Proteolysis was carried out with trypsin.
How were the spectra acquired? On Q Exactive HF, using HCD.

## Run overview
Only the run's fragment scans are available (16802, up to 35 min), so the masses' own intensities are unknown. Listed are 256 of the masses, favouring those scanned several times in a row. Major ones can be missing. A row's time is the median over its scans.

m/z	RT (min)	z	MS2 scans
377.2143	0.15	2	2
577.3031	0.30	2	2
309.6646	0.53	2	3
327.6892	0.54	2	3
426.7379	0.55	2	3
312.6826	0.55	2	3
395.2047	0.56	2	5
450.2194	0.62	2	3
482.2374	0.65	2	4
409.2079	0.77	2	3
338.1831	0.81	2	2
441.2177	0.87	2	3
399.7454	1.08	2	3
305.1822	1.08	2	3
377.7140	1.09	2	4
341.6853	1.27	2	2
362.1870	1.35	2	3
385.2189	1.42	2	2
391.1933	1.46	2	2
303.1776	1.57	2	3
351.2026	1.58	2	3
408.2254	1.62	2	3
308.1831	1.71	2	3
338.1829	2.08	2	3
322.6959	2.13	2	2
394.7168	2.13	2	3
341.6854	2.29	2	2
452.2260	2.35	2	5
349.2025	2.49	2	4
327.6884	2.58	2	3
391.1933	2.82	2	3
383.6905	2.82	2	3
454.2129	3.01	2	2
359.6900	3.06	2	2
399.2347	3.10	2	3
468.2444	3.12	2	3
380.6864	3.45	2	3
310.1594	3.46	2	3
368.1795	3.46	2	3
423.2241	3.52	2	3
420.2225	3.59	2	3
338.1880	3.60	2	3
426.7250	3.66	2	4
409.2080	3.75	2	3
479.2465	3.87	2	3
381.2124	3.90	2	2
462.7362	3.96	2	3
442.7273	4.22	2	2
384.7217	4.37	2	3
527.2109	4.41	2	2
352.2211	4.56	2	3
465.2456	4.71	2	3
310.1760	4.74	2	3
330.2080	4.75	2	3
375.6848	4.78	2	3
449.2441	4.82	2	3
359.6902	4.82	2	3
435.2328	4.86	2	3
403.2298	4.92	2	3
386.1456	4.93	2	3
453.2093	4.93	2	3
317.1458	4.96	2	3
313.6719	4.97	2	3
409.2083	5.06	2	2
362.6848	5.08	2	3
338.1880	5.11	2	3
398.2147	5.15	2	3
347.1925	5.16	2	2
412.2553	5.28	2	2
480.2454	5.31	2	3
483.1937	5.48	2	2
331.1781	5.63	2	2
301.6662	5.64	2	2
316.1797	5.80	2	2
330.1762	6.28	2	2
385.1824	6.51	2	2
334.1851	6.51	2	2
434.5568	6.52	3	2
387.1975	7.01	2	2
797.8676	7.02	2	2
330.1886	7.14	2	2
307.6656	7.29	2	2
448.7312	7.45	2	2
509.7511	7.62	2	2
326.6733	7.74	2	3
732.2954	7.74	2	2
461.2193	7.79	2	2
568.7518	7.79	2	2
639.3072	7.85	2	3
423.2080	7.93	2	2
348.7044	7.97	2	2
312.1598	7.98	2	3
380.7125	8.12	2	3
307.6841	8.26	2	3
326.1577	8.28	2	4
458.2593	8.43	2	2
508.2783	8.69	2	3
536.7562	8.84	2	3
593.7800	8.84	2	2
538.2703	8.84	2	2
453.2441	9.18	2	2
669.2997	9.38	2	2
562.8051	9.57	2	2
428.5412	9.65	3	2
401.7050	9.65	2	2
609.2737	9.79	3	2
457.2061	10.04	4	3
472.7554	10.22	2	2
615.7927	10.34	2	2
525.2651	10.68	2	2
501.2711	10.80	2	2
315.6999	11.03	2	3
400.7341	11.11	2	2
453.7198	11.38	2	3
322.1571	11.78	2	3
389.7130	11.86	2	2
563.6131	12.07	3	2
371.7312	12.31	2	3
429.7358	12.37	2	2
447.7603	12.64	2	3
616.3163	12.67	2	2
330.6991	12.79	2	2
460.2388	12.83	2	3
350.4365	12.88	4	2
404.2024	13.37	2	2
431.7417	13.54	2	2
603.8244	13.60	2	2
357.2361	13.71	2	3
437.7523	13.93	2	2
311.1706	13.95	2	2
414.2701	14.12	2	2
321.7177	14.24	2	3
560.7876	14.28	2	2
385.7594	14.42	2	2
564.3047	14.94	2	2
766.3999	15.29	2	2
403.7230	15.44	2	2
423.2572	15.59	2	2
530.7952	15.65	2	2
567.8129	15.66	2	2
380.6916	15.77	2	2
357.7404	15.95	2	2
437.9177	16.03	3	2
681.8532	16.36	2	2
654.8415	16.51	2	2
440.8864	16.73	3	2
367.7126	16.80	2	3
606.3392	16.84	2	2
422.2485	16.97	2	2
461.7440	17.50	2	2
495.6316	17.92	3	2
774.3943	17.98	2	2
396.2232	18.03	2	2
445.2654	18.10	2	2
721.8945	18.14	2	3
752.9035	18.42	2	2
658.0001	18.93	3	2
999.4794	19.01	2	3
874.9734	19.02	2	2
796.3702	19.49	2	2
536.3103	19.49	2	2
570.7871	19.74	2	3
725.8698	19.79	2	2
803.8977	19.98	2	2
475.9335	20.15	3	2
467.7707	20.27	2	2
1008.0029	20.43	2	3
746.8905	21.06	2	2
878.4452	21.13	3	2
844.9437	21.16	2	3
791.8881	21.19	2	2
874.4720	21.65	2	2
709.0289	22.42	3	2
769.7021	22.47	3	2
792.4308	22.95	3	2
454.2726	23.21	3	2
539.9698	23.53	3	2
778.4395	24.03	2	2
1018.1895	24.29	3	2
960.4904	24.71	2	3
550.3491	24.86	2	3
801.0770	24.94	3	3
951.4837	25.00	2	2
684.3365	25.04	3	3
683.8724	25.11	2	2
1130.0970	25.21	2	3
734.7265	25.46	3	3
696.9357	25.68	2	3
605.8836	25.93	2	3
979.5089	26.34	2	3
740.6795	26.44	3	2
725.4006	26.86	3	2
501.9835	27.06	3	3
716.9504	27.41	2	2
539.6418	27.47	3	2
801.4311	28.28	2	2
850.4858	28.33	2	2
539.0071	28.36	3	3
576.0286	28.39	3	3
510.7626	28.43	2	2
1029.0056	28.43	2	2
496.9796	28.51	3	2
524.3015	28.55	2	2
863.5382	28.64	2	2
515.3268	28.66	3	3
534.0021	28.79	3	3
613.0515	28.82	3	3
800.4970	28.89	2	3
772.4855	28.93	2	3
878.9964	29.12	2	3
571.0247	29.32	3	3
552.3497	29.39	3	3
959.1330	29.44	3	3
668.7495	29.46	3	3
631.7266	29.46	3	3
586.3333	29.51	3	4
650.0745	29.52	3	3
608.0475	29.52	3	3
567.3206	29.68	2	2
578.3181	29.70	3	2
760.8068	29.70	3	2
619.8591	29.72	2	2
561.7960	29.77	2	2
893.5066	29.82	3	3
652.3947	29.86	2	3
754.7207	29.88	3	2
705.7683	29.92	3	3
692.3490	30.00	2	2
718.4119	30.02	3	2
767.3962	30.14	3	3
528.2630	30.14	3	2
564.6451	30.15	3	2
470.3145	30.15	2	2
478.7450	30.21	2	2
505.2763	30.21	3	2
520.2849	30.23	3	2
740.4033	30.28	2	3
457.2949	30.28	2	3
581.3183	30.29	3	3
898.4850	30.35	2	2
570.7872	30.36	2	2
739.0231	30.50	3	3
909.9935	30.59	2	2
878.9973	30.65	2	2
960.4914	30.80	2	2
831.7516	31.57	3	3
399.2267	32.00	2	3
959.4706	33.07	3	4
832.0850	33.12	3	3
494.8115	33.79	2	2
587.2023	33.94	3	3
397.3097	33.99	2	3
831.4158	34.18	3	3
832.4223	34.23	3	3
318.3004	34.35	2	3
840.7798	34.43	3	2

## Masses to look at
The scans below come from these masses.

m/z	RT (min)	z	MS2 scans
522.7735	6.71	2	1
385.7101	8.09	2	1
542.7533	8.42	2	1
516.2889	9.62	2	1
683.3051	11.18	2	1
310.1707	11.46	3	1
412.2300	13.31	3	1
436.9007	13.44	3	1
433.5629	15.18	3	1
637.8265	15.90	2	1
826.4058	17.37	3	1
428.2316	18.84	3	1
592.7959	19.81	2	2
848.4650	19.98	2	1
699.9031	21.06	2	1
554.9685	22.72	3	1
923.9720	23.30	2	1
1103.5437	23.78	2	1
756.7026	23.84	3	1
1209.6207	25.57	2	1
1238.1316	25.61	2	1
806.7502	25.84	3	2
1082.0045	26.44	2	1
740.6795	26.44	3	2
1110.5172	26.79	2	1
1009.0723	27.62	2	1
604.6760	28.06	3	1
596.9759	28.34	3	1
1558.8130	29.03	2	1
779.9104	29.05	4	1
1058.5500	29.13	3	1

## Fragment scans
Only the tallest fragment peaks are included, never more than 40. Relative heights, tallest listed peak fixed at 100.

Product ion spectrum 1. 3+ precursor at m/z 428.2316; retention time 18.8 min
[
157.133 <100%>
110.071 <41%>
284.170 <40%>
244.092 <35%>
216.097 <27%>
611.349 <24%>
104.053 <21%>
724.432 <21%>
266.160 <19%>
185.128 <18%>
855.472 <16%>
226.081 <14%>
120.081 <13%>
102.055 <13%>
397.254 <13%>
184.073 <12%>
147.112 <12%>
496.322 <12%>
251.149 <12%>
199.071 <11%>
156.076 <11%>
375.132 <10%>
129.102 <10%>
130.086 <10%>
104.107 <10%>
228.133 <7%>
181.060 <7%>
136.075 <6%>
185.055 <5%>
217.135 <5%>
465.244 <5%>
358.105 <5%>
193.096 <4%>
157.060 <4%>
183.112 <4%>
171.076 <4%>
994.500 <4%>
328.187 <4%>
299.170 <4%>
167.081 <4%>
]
Rank 1: ALNEMLDVLHK [confident, 99%]
Matched peaks:
147.112  y1 +K
284.170  y2 +H
397.254  y3 +L
496.322  y4 +V
611.349  y5 +D
724.432  y6 +L
855.472  y7 +M
185.128  b2 +AL
299.170  b3 +N
129.102  y1-H2O
130.086  y1-NH3
266.160  y2-H2O
157.133  a2
216.097  NE-CO internal
226.081  NE-H2O internal
228.133  LN internal
244.092  NE internal
251.149  LH internal
328.187  LDV internal
375.132  NEM internal
465.244  DVLH internal
102.055  immonium E
104.053  immonium M
110.071  immonium H

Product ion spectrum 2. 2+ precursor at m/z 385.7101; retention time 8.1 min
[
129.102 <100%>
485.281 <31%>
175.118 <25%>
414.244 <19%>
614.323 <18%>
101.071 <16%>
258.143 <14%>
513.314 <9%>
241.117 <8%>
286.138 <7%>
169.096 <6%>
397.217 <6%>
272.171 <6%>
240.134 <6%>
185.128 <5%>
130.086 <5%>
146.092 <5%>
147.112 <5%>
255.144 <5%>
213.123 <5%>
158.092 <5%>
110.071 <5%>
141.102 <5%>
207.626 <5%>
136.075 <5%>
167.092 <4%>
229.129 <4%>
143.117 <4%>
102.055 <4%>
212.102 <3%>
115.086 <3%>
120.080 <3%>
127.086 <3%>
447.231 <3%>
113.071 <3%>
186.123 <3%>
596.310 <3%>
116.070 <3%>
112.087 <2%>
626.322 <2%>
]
Rank 1: [Carbamidomethyl]-VEAPAAR [fairly confident, 85%]
Matched peaks:
175.118  y1 +R
414.244  y4 +PAA
207.626  y4++
485.281  y5 +A
614.323  y6 +E
286.138  b2 +[Carbamidomethyl]-VE
158.092  y1-NH3
229.129  y2-NH3
397.217  y4-NH3
129.102  a1
258.143  a2
141.102  AP-CO internal
169.096  AP internal
240.134  APA internal
102.055  immonium E
112.087  immonium R-NH3

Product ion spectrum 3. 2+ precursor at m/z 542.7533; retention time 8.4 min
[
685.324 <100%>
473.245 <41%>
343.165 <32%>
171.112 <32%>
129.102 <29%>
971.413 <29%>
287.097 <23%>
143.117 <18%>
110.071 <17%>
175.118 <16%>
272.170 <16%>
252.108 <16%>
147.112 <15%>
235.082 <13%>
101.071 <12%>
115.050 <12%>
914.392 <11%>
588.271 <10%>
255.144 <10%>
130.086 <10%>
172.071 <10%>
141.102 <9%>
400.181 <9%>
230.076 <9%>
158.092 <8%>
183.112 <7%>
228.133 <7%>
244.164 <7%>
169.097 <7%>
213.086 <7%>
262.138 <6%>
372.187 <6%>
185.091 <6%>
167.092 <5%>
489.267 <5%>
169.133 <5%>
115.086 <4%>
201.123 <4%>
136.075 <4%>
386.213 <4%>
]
Rank 1: LGGGDPDSNPR [confident, 99%]
Matched peaks:
175.118  y1 +R
272.170  y2 +P
386.213  y3 +N
473.245  y4 +S
588.271  y5 +D
685.324  y6 +P
343.165  y6++
914.392  y9 +GGD
971.413  y10 +G
171.112  b2 +LG
228.133  b3 +G
400.181  b5 +GD
158.092  y1-NH3
255.144  y2-NH3
143.117  a2
372.187  a5
115.050  GG internal
172.071  GGG internal
185.091  DP-CO internal
213.086  DP internal
230.076  GGD internal
287.097  GGGD internal

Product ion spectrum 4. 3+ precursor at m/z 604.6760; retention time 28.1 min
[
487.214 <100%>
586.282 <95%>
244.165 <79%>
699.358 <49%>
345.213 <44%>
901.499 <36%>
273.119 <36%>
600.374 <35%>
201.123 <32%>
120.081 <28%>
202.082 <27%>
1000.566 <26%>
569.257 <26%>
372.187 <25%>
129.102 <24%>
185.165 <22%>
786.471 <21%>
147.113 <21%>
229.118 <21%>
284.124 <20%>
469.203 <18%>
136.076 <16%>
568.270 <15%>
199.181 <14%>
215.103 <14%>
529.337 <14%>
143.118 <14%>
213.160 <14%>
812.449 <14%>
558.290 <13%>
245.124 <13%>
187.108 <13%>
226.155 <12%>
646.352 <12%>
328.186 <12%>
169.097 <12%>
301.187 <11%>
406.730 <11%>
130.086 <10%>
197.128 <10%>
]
Rank 1: [Carbamidomethyl]-SGAVDVIIVDSVAALTPK [leaning, 70%]
Matched peaks:
147.113  y1 +K
244.165  y2 +P
345.213  y3 +T
529.337  y5 +AL
600.374  y6 +A
786.471  y8 +SV
901.499  y9 +D
1000.566  y10 +V
202.082  b2 +[Carbamidomethyl]-SG
273.119  b3 +A
372.187  b4 +V
487.214  b5 +D
586.282  b6 +V
812.449  b8 +II
129.102  y1-H2O
130.086  y1-NH3
226.155  y2-H2O
328.186  y3-NH3
469.203  b5-H2O
568.270  b6-H2O
245.124  a3
558.290  a6
169.097  SV-H2O internal
185.165  VI-CO internal
187.108  SV internal
213.160  VI internal
215.103  VD internal

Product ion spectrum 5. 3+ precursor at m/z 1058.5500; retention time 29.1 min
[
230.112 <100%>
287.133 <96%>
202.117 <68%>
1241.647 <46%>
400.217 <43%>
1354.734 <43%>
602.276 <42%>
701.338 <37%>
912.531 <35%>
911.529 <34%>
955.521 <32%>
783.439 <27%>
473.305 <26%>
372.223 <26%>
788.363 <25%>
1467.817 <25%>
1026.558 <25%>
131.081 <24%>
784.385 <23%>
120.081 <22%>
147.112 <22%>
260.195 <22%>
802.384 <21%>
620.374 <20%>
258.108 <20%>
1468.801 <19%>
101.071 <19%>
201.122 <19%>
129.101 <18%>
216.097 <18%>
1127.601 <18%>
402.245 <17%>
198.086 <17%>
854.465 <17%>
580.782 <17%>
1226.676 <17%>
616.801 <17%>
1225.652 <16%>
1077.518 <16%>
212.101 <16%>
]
Rank 1: [Carbamidomethyl]-TAGISDVTFQTAEQSLILNTATAYFNVLK [leaning, 75%]
Matched peaks:
147.112  y1 +K
260.195  y2 +L
473.305  y4 +NV
620.374  y5 +F
783.439  y6 +Y
854.465  y7 +A
955.521  y8 +T
1026.558  y9 +A
1127.601  y10 +T
1241.647  y11 +N
1354.734  y12 +L
1467.817  y13 +I
230.112  b2 +[Carbamidomethyl]-TA
287.133  b3 +G
400.217  b4 +I
602.276  b6 +SD
701.338  b7 +V
802.384  b8 +T
1077.518  b10 +FQ
129.101  y1-H2O
212.101  b2-H2O
784.385  b8-H2O
131.081  a1
202.117  a2
372.223  a4
198.086  QS-H2O internal
201.122  IS internal
216.097  QS internal
258.108  EQ internal
101.071  immonium Q
120.081  immonium F

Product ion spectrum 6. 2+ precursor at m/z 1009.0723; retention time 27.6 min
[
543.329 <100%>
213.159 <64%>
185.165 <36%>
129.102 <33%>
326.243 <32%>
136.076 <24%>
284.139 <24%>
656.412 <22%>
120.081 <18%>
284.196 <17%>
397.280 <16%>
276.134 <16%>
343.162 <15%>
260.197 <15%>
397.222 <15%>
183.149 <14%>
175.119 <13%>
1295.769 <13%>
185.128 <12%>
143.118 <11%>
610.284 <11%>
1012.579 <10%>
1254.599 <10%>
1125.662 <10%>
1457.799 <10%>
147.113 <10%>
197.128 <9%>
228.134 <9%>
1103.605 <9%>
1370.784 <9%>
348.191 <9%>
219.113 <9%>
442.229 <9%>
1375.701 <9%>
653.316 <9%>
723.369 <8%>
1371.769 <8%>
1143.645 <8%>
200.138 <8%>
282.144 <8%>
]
Rank 1: IVLAYSGGLDTSAIIPWLK [confident, 99%]
Matched peaks:
147.113  y1 +K
260.197  y2 +L
543.329  y4 +PW
656.412  y5 +I
1143.645  y10
1457.799  y14
213.159  b2 +IV
326.243  b3 +L
397.280  b4 +A
129.102  y1-H2O
185.165  a2
185.128  LA internal
228.134  GGL internal
284.139  PW internal
284.196  VLA internal
343.162  GGLD internal
348.191  LAY internal
397.222  IPW internal
136.076  immonium Y

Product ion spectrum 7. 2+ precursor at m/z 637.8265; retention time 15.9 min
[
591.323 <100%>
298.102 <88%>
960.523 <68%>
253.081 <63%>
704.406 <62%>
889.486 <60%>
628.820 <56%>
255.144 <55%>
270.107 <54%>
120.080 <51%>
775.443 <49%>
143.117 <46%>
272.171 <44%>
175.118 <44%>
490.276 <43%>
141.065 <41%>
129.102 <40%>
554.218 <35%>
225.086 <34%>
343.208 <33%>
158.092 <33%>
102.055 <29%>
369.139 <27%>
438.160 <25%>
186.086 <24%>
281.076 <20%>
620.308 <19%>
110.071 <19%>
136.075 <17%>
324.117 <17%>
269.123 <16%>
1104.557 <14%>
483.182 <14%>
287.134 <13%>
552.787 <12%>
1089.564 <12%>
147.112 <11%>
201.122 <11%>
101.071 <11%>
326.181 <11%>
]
Rank 1: [Carbamidomethyl]-QEANALTFAPR [tentative, 50%]
Matched peaks:
175.118  y1 +R
272.171  y2 +P
343.208  y3 +A
490.276  y4 +F
591.323  y5 +T
704.406  y6 +L
775.443  y7 +A
889.486  y8 +N
960.523  y9 +A
1089.564  y10 +E
186.086  b1 +[Carbamidomethyl]-Q
255.144  y2-NH3
326.181  y3-NH3
298.102  b2-NH3
369.139  b3-NH3
483.182  b4-NH3
554.218  b5-NH3
158.092  a1
287.134  a2
628.820  parent-H2O++
101.071  immonium Q
102.055  immonium E
120.080  immonium F

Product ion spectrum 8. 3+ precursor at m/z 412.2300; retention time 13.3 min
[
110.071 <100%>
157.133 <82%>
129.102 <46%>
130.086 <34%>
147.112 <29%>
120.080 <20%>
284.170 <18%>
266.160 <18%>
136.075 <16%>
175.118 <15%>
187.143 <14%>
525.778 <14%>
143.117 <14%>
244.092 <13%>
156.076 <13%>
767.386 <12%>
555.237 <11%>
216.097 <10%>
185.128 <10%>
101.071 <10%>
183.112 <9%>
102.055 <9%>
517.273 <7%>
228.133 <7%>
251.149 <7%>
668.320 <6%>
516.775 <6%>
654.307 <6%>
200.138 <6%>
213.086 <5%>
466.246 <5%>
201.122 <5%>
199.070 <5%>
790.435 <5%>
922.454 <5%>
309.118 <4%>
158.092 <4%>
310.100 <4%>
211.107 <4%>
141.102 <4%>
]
Rank 1: no reliable match

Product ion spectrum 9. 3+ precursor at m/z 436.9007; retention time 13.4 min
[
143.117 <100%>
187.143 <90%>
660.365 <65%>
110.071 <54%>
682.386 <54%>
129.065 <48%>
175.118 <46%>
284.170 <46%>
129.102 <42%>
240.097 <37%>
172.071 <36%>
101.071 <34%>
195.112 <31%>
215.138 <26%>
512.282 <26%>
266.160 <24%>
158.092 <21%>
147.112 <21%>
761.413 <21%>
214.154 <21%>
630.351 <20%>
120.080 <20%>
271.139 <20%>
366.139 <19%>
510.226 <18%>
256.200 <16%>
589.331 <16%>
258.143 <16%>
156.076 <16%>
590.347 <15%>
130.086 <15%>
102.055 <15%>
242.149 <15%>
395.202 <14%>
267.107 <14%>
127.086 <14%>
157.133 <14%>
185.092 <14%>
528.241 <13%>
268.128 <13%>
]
Rank 1: EQGNVVGIVEHK [fairly confident, 90%]
Matched peaks:
147.112  y1 +K
284.170  y2 +H
512.282  y4 +VE
682.386  y6 +GI
528.241  b5
129.102  y1-H2O
130.086  y1-NH3
266.160  y2-H2O
395.202  y3-H2O
240.097  b2-H2O
510.226  b5-H2O
102.055  a1
271.139  GNV internal
101.071  immonium Q
110.071  immonium H

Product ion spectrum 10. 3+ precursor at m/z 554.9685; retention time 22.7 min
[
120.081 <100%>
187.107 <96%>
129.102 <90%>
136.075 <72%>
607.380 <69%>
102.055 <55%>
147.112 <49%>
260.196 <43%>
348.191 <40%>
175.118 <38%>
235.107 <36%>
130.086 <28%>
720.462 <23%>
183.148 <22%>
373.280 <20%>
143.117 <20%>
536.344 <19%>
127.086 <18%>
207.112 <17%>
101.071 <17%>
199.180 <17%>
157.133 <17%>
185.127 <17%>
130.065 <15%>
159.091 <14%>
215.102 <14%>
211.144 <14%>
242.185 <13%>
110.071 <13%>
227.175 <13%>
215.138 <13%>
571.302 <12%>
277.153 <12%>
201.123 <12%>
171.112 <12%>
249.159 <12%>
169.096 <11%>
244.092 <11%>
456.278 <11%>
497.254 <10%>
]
Rank 1: DVKIDENEIAYLLK [confident, 99%]
Matched peaks:
147.112  y1 +K
260.196  y2 +L
373.280  y3 +L
536.344  y4 +Y
607.380  y5 +A
720.462  y6 +I
215.102  b2 +DV
456.278  b4 +KI
571.302  b5 +D
129.102  y1-H2O
130.086  y1-NH3
242.185  y2-H2O
277.153  b5-H2O++
187.107  a2
157.133  IA-CO internal
185.127  IA internal
199.180  LL-CO internal
207.112  AY-CO internal
227.175  LL internal
235.107  AY internal
244.092  EN internal
348.191  IAY internal
102.055  immonium E
136.075  immonium Y

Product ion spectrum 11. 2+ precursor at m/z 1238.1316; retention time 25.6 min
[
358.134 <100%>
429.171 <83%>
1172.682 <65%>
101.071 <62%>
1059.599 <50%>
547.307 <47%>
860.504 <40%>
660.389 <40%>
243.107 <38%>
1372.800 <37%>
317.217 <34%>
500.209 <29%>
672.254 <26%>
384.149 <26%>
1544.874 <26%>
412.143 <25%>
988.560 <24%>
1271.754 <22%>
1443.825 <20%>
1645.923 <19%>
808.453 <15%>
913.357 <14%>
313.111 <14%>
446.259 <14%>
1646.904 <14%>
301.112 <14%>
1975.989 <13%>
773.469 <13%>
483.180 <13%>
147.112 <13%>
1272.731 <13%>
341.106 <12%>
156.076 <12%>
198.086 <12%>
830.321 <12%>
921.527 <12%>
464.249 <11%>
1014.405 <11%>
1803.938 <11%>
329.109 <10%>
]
Rank 1: [Carbamidomethyl]-ANDAAGDGTTTATVLAQSIITEGLK [leaning, 70%]
Matched peaks:
147.112  y1 +K
317.217  y3 +GL
446.259  y4 +E
547.307  y5 +T
660.389  y6 +I
773.469  y7 +I
860.504  y8 +S
988.560  y9 +Q
1059.599  y10 +A
1172.682  y11 +L
1271.754  y12 +V
1372.800  y13 +T
1443.825  y14 +A
1544.874  y15 +T
1645.923  y16 +T
243.107  b2 +[Carbamidomethyl]-AN
358.134  b3 +D
429.171  b4 +A
500.209  b5 +A
672.254  b7 +GD
830.321  b9 +GT
341.106  b3-NH3
412.143  b4-NH3
483.180  b5-NH3
913.357  b10-H2O
1014.405  b11-H2O
101.071  a1
301.112  NDA internal

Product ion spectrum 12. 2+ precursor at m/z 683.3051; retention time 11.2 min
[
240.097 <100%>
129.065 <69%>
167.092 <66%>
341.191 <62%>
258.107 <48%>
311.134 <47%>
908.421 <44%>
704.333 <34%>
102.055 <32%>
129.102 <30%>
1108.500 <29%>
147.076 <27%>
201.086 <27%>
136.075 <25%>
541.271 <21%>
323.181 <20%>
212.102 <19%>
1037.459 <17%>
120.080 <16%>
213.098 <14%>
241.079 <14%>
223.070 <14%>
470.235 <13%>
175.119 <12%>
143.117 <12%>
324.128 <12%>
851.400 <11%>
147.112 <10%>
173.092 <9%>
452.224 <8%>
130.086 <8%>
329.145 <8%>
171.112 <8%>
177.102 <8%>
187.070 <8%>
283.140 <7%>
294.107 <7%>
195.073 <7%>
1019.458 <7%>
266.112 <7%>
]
Rank 1: EQAEGFYAEH[Carbamidomethyl]K [leaning, 75%]
Matched peaks:
147.112  y1 +K
341.191  y2 +H[Carbamidomethyl]
470.235  y3 +E
541.271  y4 +A
704.333  y5 +Y
851.400  y6 +F
908.421  y7 +G
1037.459  y8 +E
1108.500  y9 +A
258.107  b2 +EQ
329.145  b3 +A
129.102  y1-H2O
130.086  y1-NH3
323.181  y2-H2O
452.224  y3-H2O
1019.458  y8-H2O
240.097  b2-H2O
241.079  b2-NH3
311.134  b3-H2O
102.055  a1
173.092  AE-CO internal
187.070  EG internal
201.086  AE internal
324.128  EH[Carbamidomethyl] internal
120.080  immonium F
136.075  immonium Y

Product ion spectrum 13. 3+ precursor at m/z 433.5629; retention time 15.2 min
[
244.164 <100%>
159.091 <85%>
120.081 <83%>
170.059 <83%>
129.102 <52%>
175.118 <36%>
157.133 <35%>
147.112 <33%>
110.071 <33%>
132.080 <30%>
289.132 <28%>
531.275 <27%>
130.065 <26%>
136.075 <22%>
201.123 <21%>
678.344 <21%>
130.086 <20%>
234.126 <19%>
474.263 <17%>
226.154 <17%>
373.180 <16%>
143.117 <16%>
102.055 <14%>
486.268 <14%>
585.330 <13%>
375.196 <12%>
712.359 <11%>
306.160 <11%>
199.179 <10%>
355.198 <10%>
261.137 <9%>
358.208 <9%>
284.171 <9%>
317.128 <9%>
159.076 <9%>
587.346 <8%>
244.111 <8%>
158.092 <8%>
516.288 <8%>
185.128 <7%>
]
Compared with scan 1, this peptide measures about 15.99 Da heavier. The peaks in common include that scan's b2, y1 and y2.
Rank 1: ALNEM[Oxidation]LDVLHK [fairly confident, 90%]
Matched peaks:
147.112  y1 +K
284.171  y2 +H
185.128  b2 +AL
129.102  y1-H2O
130.086  y1-NH3
157.133  a2
102.055  immonium E
110.071  immonium H

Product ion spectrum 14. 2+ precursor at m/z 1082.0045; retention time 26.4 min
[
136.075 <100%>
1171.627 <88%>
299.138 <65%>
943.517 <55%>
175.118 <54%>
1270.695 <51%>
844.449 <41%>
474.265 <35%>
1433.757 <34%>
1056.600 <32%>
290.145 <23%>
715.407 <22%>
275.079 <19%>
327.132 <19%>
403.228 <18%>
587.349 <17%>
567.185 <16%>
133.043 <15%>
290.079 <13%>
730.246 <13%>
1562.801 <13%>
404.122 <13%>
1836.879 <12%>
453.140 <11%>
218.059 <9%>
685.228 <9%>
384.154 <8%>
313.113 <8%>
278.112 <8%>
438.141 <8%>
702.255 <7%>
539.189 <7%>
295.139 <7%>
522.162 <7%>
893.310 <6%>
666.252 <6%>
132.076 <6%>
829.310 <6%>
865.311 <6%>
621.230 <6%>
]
Rank 1: YYGGC[Carbamidomethyl]EYVDIVEQLAIDR [confident, 99%]
Matched peaks:
175.118  y1 +R
290.145  y2 +D
403.228  y3 +I
474.265  y4 +A
587.349  y5 +L
715.407  y6 +Q
844.449  y7 +E
943.517  y8 +V
1056.600  y9 +I
1171.627  y10 +D
1270.695  y11 +V
1433.757  y12 +Y
1562.801  y13 +E
1836.879  y16 +GGC[Carbamidomethyl]
327.132  b2 +YY
384.154  b3 +G
730.246  b6 +GC[Carbamidomethyl]E
893.310  b7 +Y
299.138  a2
702.255  a6
865.311  a7
218.059  GC[Carbamidomethyl] internal
275.079  GGC[Carbamidomethyl] internal
278.112  YGG internal
290.079  C[Carbamidomethyl]E internal
404.122  GGC[Carbamidomethyl]E internal
438.141  YGGC[Carbamidomethyl] internal
453.140  C[Carbamidomethyl]EY internal
133.043  immonium C(cam)
136.075  immonium Y

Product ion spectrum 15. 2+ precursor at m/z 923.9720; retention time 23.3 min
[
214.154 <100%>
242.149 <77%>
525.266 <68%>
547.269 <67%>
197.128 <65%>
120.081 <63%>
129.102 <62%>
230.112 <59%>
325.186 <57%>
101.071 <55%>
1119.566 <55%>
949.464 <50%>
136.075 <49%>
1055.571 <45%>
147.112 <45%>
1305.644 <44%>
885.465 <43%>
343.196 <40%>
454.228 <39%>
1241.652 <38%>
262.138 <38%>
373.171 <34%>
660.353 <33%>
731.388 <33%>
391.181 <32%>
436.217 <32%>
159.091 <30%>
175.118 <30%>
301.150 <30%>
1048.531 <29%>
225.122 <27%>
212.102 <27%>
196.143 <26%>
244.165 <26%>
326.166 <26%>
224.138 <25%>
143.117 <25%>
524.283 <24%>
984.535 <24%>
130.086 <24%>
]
Rank 1: QLTQAWAVAM[Oxidation]ALGVEDK [confident, 99%]
Matched peaks:
147.112  y1 +K
262.138  y2 +D
391.181  y3 +E
547.269  y5 +GV
660.353  y6 +L
731.388  y7 +A
949.464  y9 +AM[Oxidation]
1048.531  y10 +V
1119.566  y11 +A
1305.644  y12 +W
242.149  b2 +QL
343.196  b3 +T
129.102  y1-H2O
130.086  y1-NH3
373.171  y3-H2O
885.465  y9-CH4SO
984.535  y10-CH4SO
1055.571  y11-CH4SO
1241.652  y12-CH4SO
224.138  b2-H2O
225.122  b2-NH3
325.186  b3-H2O
326.166  b3-NH3
454.228  b4-NH3
524.283  b5-H2O
525.266  b5-NH3
101.071  a1
214.154  a2
212.102  TQ-H2O internal
230.112  TQ internal
301.150  TQA internal
159.091  immonium W

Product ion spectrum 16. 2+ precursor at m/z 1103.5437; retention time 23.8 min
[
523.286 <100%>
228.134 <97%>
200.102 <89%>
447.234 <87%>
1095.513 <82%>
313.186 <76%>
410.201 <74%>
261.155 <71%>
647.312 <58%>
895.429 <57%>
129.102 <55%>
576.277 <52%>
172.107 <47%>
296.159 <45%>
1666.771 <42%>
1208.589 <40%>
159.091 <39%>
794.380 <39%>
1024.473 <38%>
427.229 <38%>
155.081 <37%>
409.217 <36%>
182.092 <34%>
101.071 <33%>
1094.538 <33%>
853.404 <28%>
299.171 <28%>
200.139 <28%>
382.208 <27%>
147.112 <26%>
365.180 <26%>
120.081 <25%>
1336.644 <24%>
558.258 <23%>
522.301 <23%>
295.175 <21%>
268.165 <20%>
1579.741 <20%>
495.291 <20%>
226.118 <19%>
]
Rank 1: QALNLSNEQLAETFAEWNK [confident, 99%]
Matched peaks:
147.112  y1 +K
261.155  y2 +N
447.234  y3 +W
576.277  y4 +E
647.312  y5 +A
794.380  y6 +F
895.429  y7 +T
1024.473  y8 +E
1095.513  y9 +A
1208.589  y10 +L
1336.644  y11 +Q
1579.741  y13 +NE
1666.771  y14 +S
200.102  b2 +QA
313.186  b3 +L
427.229  b4 +N
129.102  y1-H2O
182.092  b2-H2O
295.175  b3-H2O
296.159  b3-NH3
409.217  b4-H2O
410.201  b4-NH3
522.301  b5-H2O
523.286  b5-NH3
853.404  b8-NH3
101.071  a1
172.107  a2
1094.538  parent-H2O++
200.139  LN-CO internal
228.134  LN internal
299.171  ALN internal
120.081  immonium F
159.091  immonium W

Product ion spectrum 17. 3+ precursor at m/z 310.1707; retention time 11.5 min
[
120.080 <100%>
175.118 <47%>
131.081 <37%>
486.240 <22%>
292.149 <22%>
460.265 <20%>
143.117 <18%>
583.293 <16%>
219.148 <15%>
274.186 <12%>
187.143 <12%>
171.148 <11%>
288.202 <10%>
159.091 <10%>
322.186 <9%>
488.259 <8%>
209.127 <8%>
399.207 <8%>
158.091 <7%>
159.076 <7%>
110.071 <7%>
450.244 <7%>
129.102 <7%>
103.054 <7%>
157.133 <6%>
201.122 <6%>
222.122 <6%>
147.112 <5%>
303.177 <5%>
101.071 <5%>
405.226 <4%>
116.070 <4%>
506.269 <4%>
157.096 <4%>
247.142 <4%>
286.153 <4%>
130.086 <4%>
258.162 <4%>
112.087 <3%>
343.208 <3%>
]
Rank 1: FVVPSSHR [confident, 99%]
Matched peaks:
175.118  y1 +R
399.207  y3 +SH
486.240  y4 +S
583.293  y5 +P
292.149  y5++
247.142  b2 +FV
158.091  y1-NH3
219.148  a2
110.071  immonium H
112.087  immonium R-NH3
120.080  immonium F

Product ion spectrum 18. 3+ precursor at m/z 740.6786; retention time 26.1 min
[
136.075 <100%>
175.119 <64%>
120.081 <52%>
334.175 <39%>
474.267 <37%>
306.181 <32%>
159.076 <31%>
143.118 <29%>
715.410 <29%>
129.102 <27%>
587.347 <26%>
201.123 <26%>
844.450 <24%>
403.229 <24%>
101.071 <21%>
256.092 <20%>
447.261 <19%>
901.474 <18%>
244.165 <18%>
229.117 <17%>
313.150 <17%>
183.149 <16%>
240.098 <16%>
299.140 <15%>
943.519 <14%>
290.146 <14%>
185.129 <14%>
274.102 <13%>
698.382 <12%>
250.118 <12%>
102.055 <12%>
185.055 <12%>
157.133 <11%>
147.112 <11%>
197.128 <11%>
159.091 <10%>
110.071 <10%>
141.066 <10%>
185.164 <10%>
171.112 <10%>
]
Rank 1: [Carbamidomethyl]-YYGGC[Carbamidomethyl]EYVDIVEQLAIDR [doubtful, 35%]
Matched peaks:
175.119  y1 +R
290.146  y2 +D
403.229  y3 +I
474.267  y4 +A
587.347  y5 +L
715.410  y6 +Q
844.450  y7 +E
943.519  y8 +V
698.382  y6-NH3
101.071  immonium Q
102.055  immonium E
136.075  immonium Y

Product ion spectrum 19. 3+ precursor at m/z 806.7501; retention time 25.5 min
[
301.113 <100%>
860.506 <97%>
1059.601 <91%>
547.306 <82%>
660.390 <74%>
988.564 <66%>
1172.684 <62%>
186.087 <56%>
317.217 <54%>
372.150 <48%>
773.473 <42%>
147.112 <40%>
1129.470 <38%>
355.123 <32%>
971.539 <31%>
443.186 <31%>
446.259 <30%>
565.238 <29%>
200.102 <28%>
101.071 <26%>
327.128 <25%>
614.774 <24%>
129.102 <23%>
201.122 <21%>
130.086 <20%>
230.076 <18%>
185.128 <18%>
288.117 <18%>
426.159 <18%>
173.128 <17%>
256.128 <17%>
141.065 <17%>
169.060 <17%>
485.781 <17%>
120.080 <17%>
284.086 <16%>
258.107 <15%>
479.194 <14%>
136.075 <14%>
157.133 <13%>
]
Rank 1: ANDAAGDGTTTATVLAQSIITEGLK [confident, 99%]
Matched peaks:
147.112  y1 +K
317.217  y3 +GL
446.259  y4 +E
547.306  y5 +T
660.390  y6 +I
773.473  y7 +I
860.506  y8 +S
988.564  y9 +Q
1059.601  y10 +A
1172.684  y11 +L
186.087  b2 +AN
301.113  b3 +D
372.150  b4 +A
443.186  b5 +A
129.102  y1-H2O
130.086  y1-NH3
971.539  y9-NH3
485.781  y9-H2O++
169.060  b2-NH3
284.086  b3-NH3
355.123  b4-NH3
426.159  b5-NH3
1129.470  b13-H2O
157.133  LA-CO internal
173.128  TV-CO internal
185.128  LA internal
200.102  AQ internal
201.122  TV internal
230.076  ND internal
258.107  DAA internal
288.117  TEG internal
101.071  immonium Q

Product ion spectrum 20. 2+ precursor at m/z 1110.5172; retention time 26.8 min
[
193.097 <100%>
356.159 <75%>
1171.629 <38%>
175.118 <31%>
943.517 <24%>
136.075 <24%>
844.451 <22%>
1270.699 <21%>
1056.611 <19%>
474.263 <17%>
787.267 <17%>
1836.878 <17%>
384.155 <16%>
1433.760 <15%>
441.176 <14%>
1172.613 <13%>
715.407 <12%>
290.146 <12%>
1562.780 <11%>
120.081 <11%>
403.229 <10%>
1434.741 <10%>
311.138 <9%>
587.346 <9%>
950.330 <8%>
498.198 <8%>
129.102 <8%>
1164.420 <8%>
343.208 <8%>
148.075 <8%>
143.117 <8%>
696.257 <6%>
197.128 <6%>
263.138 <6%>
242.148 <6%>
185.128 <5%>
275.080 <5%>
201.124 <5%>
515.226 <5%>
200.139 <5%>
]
Against scan 14, the neutral mass is about 57.03 Da heavier. The peaks in common include scan 14's y6, y7, y8, y9, y10, y11, y12 and y16. Shifted by that mass: that scan's b2 to 384.155, b3 to 441.176, b6 to 787.267, b7 to 950.330.
Rank 1: [Carbamidomethyl]-YYGGC[Carbamidomethyl]EYVDIVEQLAIDR [leaning, 70%]
Matched peaks:
175.118  y1 +R
290.146  y2 +D
403.229  y3 +I
474.263  y4 +A
587.346  y5 +L
715.407  y6 +Q
844.451  y7 +E
943.517  y8 +V
1056.611  y9 +I
1171.629  y10 +D
1270.699  y11 +V
1433.760  y12 +Y
1836.878  y16
384.155  b2 +[Carbamidomethyl]-YY
441.176  b3 +G
498.198  b4 +G
787.267  b6 +C[Carbamidomethyl]E
950.330  b7 +Y
1164.420  b9 +VD
193.097  a1
356.159  a2
185.128  LA internal
242.148  QL internal
263.138  YV internal
275.080  GGC[Carbamidomethyl] internal
136.075  immonium Y

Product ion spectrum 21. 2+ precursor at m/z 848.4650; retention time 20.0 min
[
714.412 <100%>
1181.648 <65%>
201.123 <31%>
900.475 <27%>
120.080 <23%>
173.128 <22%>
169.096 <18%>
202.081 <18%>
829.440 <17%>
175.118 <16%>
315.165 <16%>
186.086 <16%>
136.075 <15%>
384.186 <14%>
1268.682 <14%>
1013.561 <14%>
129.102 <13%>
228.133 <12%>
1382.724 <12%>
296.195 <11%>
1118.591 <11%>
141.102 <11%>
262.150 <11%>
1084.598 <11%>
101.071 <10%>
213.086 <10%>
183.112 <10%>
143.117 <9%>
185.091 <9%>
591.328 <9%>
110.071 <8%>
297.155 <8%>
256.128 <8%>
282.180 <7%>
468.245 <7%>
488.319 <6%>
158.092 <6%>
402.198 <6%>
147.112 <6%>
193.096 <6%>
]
Rank 1: ISINSPALADPELISR [confident, 99%]
Matched peaks:
175.118  y1 +R
262.150  y2 +S
488.319  y4 +LI
714.412  y6 +PE
829.440  y7 +D
900.475  y8 +A
1013.561  y9 +L
1084.598  y10 +A
1181.648  y11 +P
591.328  y11++
1268.682  y12 +S
1382.724  y13 +N
201.123  b2 +IS
158.092  y1-NH3
183.112  b2-H2O
296.195  b3-H2O
173.128  a2
141.102  PA-CO internal
169.096  PA internal
185.091  SP internal
202.081  NS internal
213.086  DP internal
228.133  IN internal
256.128  SPA internal
282.180  PAL internal
297.155  SIN-H2O internal
315.165  SIN internal
402.198  SINS internal
468.245  PALAD internal

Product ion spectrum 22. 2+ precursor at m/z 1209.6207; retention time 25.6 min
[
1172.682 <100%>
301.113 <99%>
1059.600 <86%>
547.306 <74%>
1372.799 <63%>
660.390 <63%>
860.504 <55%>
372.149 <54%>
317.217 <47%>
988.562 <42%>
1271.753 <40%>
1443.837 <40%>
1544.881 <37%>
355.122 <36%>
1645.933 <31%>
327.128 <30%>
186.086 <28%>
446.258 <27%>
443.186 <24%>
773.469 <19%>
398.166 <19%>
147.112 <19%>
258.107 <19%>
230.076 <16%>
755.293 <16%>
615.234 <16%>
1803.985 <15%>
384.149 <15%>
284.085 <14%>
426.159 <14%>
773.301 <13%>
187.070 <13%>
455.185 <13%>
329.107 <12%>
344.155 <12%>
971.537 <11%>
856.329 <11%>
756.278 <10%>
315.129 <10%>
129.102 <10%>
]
Same neutral mass as scan 19, at another charge and at about the same time. Recurring here: scan 19's y4, y5, y6, y7, y8, y9, y10 and y11.
Rank 1: ANDAAGDGTTTATVLAQSIITEGLK [confident, 99%]
Matched peaks:
147.112  y1 +K
317.217  y3 +GL
446.258  y4 +E
547.306  y5 +T
660.390  y6 +I
773.469  y7 +I
860.504  y8 +S
988.562  y9 +Q
1059.600  y10 +A
1172.682  y11 +L
1271.753  y12 +V
1372.799  y13 +T
1443.837  y14 +A
1544.881  y15 +T
1645.933  y16 +T
1803.985  y18 +GT
186.086  b2 +AN
301.113  b3 +D
372.149  b4 +A
443.186  b5 +A
615.234  b7 +GD
773.301  b9 +GT
129.102  y1-H2O
971.537  y9-NH3
284.085  b3-NH3
355.122  b4-NH3
426.159  b5-NH3
755.293  b9-H2O
756.278  b9-NH3
344.155  a4
187.070  DA internal
230.076  ND internal
258.107  DAA internal
315.129  DAAG internal

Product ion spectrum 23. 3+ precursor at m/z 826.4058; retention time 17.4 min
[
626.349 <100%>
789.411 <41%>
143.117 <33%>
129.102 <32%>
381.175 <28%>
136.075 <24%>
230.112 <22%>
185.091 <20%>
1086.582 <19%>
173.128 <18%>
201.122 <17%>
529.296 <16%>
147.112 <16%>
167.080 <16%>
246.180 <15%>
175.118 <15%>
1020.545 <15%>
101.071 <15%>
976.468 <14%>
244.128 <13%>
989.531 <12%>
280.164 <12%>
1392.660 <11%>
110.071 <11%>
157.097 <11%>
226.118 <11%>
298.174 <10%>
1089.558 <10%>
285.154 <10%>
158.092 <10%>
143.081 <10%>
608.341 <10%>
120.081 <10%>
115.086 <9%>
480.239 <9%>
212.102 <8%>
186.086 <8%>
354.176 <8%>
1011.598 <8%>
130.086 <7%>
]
Rank 1: no confident match

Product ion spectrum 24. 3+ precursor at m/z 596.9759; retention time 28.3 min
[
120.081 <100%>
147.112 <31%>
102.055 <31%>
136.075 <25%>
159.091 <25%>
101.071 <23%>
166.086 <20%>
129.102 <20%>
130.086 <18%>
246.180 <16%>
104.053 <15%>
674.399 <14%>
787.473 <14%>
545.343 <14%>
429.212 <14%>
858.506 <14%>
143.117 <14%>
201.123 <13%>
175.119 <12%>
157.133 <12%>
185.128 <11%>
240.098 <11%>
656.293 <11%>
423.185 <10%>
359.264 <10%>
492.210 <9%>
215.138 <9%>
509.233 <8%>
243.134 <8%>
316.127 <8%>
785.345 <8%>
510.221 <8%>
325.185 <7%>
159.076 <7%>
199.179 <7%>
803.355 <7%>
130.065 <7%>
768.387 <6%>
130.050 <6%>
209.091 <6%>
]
Rank 1: QPVDSFEQALEWLVK [confident, 99%]
Matched peaks:
147.112  y1 +K
246.180  y2 +V
359.264  y3 +L
545.343  y4 +W
787.473  y6 +LE
858.506  y7 +A
325.185  b3 +QPV
803.355  b7
129.102  y1-H2O
130.086  y1-NH3
209.091  b2-NH3
423.185  b4-NH3
509.233  b5-H2O
510.221  b5-NH3
785.345  b7-H2O
101.071  a1
157.133  AL-CO internal
185.128  AL internal
215.138  LE-CO internal
243.134  LE internal
316.127  EW internal
429.212  LEW internal
492.210  SFEQ internal
102.055  immonium E
120.081  immonium F
159.091  immonium W

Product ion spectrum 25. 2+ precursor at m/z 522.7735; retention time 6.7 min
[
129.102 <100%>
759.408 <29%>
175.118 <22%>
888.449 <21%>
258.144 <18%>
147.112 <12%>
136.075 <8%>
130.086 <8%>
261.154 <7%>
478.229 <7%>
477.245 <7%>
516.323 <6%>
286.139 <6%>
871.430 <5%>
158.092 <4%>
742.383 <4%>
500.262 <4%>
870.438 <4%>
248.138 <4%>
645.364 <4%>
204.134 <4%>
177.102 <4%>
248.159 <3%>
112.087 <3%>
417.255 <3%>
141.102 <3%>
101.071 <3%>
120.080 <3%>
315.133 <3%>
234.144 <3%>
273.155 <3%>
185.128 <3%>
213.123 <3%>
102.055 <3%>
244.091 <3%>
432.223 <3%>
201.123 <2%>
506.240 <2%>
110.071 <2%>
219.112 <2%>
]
Rank 1: [Carbamidomethyl]-VENEVNKR [fairly confident, 85%]
Matched peaks:
175.118  y1 +R
417.255  y3 +NK
516.323  y4 +V
645.364  y5 +E
759.408  y6 +N
888.449  y7 +E
286.139  b2 +[Carbamidomethyl]-VE
158.092  y1-NH3
742.383  y6-NH3
871.430  y7-NH3
129.102  a1
258.144  a2
244.091  EN internal
102.055  immonium E
112.087  immonium R-NH3

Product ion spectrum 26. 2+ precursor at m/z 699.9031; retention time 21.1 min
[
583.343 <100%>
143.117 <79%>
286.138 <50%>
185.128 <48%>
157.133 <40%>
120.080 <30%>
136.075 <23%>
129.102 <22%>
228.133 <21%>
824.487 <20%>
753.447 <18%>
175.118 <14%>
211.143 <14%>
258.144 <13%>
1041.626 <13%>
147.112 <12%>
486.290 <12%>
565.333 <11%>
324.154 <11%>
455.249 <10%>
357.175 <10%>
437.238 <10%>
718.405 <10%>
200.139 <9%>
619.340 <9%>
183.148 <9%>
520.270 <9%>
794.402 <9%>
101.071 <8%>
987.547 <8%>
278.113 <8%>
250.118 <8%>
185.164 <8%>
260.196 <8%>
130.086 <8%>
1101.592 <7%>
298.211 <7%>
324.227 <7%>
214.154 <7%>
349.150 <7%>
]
Rank 1: ALLNYAGLPPELK [confident, 99%]
Matched peaks:
147.112  y1 +K
260.196  y2 +L
486.290  y4 +PE
583.343  y5 +P
753.447  y7 +GL
824.487  y8 +A
987.547  y9 +Y
1101.592  y10 +N
185.128  b2 +AL
298.211  b3 +L
129.102  y1-H2O
130.086  y1-NH3
565.333  y5-H2O
157.133  a2
183.148  LP-CO internal
200.139  LN-CO internal
211.143  LP internal
228.133  LN internal
250.118  NY-CO internal
278.113  NY internal
324.154  PPE internal
349.150  NYA internal
437.238  LPPE internal
136.075  immonium Y

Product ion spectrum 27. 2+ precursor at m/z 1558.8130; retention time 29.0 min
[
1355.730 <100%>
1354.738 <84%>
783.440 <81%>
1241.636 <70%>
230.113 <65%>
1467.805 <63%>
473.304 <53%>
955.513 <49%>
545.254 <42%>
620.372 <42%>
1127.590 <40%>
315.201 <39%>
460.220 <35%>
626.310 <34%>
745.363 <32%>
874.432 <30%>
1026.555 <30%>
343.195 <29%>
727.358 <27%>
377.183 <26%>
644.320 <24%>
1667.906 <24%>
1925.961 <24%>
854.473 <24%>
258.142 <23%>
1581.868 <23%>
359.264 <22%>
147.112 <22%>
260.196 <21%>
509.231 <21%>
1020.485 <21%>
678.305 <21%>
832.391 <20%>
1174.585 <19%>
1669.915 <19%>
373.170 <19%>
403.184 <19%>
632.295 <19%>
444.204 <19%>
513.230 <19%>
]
Rank 1: TAGISDVTFQTAEQSLILNTATAYFNVLK [confident, 99%]
Matched peaks:
147.112  y1 +K
260.196  y2 +L
359.264  y3 +V
473.304  y4 +N
620.372  y5 +F
783.440  y6 +Y
854.473  y7 +A
955.513  y8 +T
1026.555  y9 +A
1127.590  y10 +T
1241.636  y11 +N
1354.738  y12 +L
1467.805  y13 +I
1667.906  y15 +SL
230.113  b3 +TAG
343.195  b4 +I
545.254  b6 +SD
644.320  b7 +V
745.363  b8 +T
1020.485  b10 +FQ
626.310  b7-H2O
727.358  b8-H2O
874.432  b9-H2O
1174.585  b12-H2O
315.201  a4
258.142  GIS internal
373.170  GISD internal
1355.730  y12 iso1

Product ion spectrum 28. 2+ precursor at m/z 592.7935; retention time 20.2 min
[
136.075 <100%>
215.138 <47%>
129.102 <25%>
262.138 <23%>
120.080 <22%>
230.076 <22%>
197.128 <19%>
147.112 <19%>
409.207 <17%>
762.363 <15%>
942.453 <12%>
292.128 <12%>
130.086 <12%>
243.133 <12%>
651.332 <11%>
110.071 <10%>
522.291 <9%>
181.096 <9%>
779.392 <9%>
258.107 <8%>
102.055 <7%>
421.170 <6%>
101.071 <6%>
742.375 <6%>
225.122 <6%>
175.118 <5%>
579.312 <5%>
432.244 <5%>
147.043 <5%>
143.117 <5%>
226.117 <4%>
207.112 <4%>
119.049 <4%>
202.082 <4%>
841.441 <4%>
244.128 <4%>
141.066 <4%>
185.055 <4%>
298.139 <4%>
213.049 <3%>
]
Rank 1: ELYQELFDK [confident, 99%]
Matched peaks:
147.112  y1 +K
262.138  y2 +D
409.207  y3 +F
522.291  y4 +L
651.332  y5 +E
779.392  y6 +Q
942.453  y7 +Y
243.133  b2 +EL
129.102  y1-H2O
130.086  y1-NH3
244.128  y2-H2O
762.363  y6-NH3
225.122  b2-H2O
102.055  a1
215.138  a2
258.107  QE internal
292.128  YQ internal
421.170  YQE internal
101.071  immonium Q
120.080  immonium F
136.075  immonium Y

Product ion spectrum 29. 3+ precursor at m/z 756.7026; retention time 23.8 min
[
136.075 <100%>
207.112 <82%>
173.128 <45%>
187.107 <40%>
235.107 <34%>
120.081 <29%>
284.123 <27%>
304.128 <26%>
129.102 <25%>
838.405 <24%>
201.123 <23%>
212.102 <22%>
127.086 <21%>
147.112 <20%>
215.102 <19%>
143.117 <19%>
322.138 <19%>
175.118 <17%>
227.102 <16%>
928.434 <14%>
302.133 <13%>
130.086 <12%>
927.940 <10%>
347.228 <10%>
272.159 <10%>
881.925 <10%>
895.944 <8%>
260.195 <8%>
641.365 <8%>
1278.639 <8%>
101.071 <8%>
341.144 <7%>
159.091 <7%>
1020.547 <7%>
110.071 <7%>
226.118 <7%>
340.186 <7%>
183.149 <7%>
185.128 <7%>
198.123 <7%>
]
Rank 1: AYSIASPNWEEHLEFFSIK [confident, 99%]
Matched peaks:
147.112  y1 +K
260.195  y2 +I
347.228  y3 +S
641.365  y5 +FF
1020.547  y8 +HLE
1278.639  y10 +EE
838.405  y13++ +PNW
881.925  y14++ +S
235.107  b2 +AY
322.138  b3 +S
129.102  y1-H2O
130.086  y1-NH3
304.128  b3-H2O
207.112  a2
173.128  SI-CO internal
185.128  IA internal
201.123  SI internal
212.102  PN internal
272.159  SIA internal
110.071  immonium H
120.081  immonium F
136.075  immonium Y
159.091  immonium W

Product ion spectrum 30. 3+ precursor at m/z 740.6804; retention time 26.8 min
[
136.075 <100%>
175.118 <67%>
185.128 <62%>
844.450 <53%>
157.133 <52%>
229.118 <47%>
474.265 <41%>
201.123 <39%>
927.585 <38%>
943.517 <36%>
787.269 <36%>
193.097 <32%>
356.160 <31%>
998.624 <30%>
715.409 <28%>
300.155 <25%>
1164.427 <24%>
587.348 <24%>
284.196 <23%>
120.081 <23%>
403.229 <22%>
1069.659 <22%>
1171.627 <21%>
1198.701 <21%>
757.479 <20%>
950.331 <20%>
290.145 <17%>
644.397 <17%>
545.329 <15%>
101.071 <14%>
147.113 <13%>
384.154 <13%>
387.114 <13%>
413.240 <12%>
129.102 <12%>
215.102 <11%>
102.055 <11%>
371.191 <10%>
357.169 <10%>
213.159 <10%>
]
Compared with scan 14, the neutral mass is about 57.02 Da heavier. Recurring here: that scan's y2, y3, y4, y5, y6, y7, y8 and y10. Shifted by that mass: that scan's b2 to 384.154, b6 to 787.269, b7 to 950.331.
Rank 1: [Carbamidomethyl]-YYGGC[Carbamidomethyl]EYVDIVEQLAIDR [leaning, 70%]
Matched peaks:
175.118  y1 +R
290.145  y2 +D
403.229  y3 +I
474.265  y4 +A
587.348  y5 +L
715.409  y6 +Q
844.450  y7 +E
943.517  y8 +V
1171.627  y10 +DI
384.154  b2 +[Carbamidomethyl]-YY
787.269  b6
950.331  b7 +Y
1164.427  b9 +VD
193.097  a1
356.160  a2
157.133  LA-CO internal
185.128  LA internal
201.123  DI-CO internal
213.159  IV internal
215.102  VD internal
229.118  DI internal
300.155  AID internal
371.191  EQL internal
413.240  LAID internal
101.071  immonium Q
102.055  immonium E
136.075  immonium Y

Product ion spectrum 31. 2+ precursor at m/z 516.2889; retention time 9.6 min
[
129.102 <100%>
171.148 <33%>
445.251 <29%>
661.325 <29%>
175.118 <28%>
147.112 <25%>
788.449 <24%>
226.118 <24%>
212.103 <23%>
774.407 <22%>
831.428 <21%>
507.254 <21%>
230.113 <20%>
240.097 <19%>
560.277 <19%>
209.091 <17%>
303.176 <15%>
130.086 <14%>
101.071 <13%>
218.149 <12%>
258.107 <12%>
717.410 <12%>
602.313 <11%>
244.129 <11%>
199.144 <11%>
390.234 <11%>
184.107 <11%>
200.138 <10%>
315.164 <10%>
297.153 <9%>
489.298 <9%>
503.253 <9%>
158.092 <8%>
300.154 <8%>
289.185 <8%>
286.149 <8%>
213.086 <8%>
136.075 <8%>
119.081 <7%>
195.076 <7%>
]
Rank 1: DKADIVTAAK [confident, 99%]
Matched peaks:
147.112  y1 +K
218.149  y2 +A
289.185  y3 +A
390.234  y4 +T
489.298  y5 +V
717.410  y7 +DI
788.449  y8 +A
244.129  b2 +DK
315.164  b3 +A
129.102  y1-H2O
130.086  y1-NH3
200.138  y2-H2O
226.118  b2-H2O
297.153  b3-H2O
300.154  ADI internal

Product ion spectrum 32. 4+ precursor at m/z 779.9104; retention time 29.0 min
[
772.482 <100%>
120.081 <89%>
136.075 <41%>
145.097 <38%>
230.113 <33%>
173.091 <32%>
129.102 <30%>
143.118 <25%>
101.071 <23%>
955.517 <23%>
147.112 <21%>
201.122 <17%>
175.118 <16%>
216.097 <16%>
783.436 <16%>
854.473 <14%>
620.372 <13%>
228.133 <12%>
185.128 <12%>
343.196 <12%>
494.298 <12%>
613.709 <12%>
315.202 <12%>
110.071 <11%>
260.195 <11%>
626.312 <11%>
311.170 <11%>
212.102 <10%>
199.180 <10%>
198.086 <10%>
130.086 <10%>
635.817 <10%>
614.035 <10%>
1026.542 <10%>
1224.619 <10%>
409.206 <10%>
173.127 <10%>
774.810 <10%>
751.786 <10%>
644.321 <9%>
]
Same neutral mass as scan 27, at another charge and at about the same time. The peaks in common include that scan's b4, b7, y1, y2, y5, y6, y7 and y8.
Rank 1: TAGISDVTFQTAEQSLILNTATAYFNVLK [fairly confident, 90%]
Matched peaks:
147.112  y1 +K
260.195  y2 +L
620.372  y5 +FNV
783.436  y6 +Y
854.473  y7 +A
955.517  y8 +T
173.091  b2 +TA
230.113  b3 +G
343.196  b4 +I
644.321  b7 +SDV
129.102  y1-H2O
130.086  y1-NH3
1224.619  y11-NH3
212.102  b3-H2O
626.312  b7-H2O
145.097  a2
315.202  a4
173.127  IS-CO internal
198.086  QS-H2O internal
201.122  IS internal
216.097  QS internal
228.133  LN internal
101.071  immonium Q
120.081  immonium F
136.075  immonium Y

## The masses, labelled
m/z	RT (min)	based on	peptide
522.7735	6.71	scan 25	[Carbamidomethyl]-VENEVNKR
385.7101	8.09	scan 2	[Carbamidomethyl]-VEAPAAR
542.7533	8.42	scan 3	LGGGDPDSNPR
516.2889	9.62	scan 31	DKADIVTAAK
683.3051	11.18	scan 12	EQAEGFYAEH[Carbamidomethyl]K (uncertain)
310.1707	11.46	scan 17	FVVPSSHR
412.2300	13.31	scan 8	not assigned
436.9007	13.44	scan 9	EQGNVVGIVEHK
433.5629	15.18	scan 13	ALNEM[Oxidation]LDVLHK
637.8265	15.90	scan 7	[Carbamidomethyl]-QEANALTFAPR (uncertain)
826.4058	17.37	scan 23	not assigned
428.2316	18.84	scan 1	ALNEMLDVLHK
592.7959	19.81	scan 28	ELYQELFDK
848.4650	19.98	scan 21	ISINSPALADPELISR
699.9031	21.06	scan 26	ALLNYAGLPPELK
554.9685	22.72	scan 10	DVKIDENEIAYLLK
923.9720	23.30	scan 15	QLTQAWAVAM[Oxidation]ALGVEDK
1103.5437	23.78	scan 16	QALNLSNEQLAETFAEWNK
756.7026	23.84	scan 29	AYSIASPNWEEHLEFFSIK
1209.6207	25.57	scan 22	ANDAAGDGTTTATVLAQSIITEGLK
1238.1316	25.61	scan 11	[Carbamidomethyl]-ANDAAGDGTTTATVLAQSIITEGLK (uncertain)
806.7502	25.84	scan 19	ANDAAGDGTTTATVLAQSIITEGLK
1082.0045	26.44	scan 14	YYGGC[Carbamidomethyl]EYVDIVEQLAIDR
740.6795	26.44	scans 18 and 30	[Carbamidomethyl]-YYGGC[Carbamidomethyl]EYVDIVEQLAIDR (uncertain)
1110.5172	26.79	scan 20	[Carbamidomethyl]-YYGGC[Carbamidomethyl]EYVDIVEQLAIDR (uncertain)
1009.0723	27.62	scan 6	IVLAYSGGLDTSAIIPWLK
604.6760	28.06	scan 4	[Carbamidomethyl]-SGAVDVIIVDSVAALTPK (uncertain)
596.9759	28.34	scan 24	QPVDSFEQALEWLVK
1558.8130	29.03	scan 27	TAGISDVTFQTAEQSLILNTATAYFNVLK
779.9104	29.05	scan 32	TAGISDVTFQTAEQSLILNTATAYFNVLK
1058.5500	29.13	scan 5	[Carbamidomethyl]-TAGISDVTFQTAEQSLILNTATAYFNVLK (uncertain)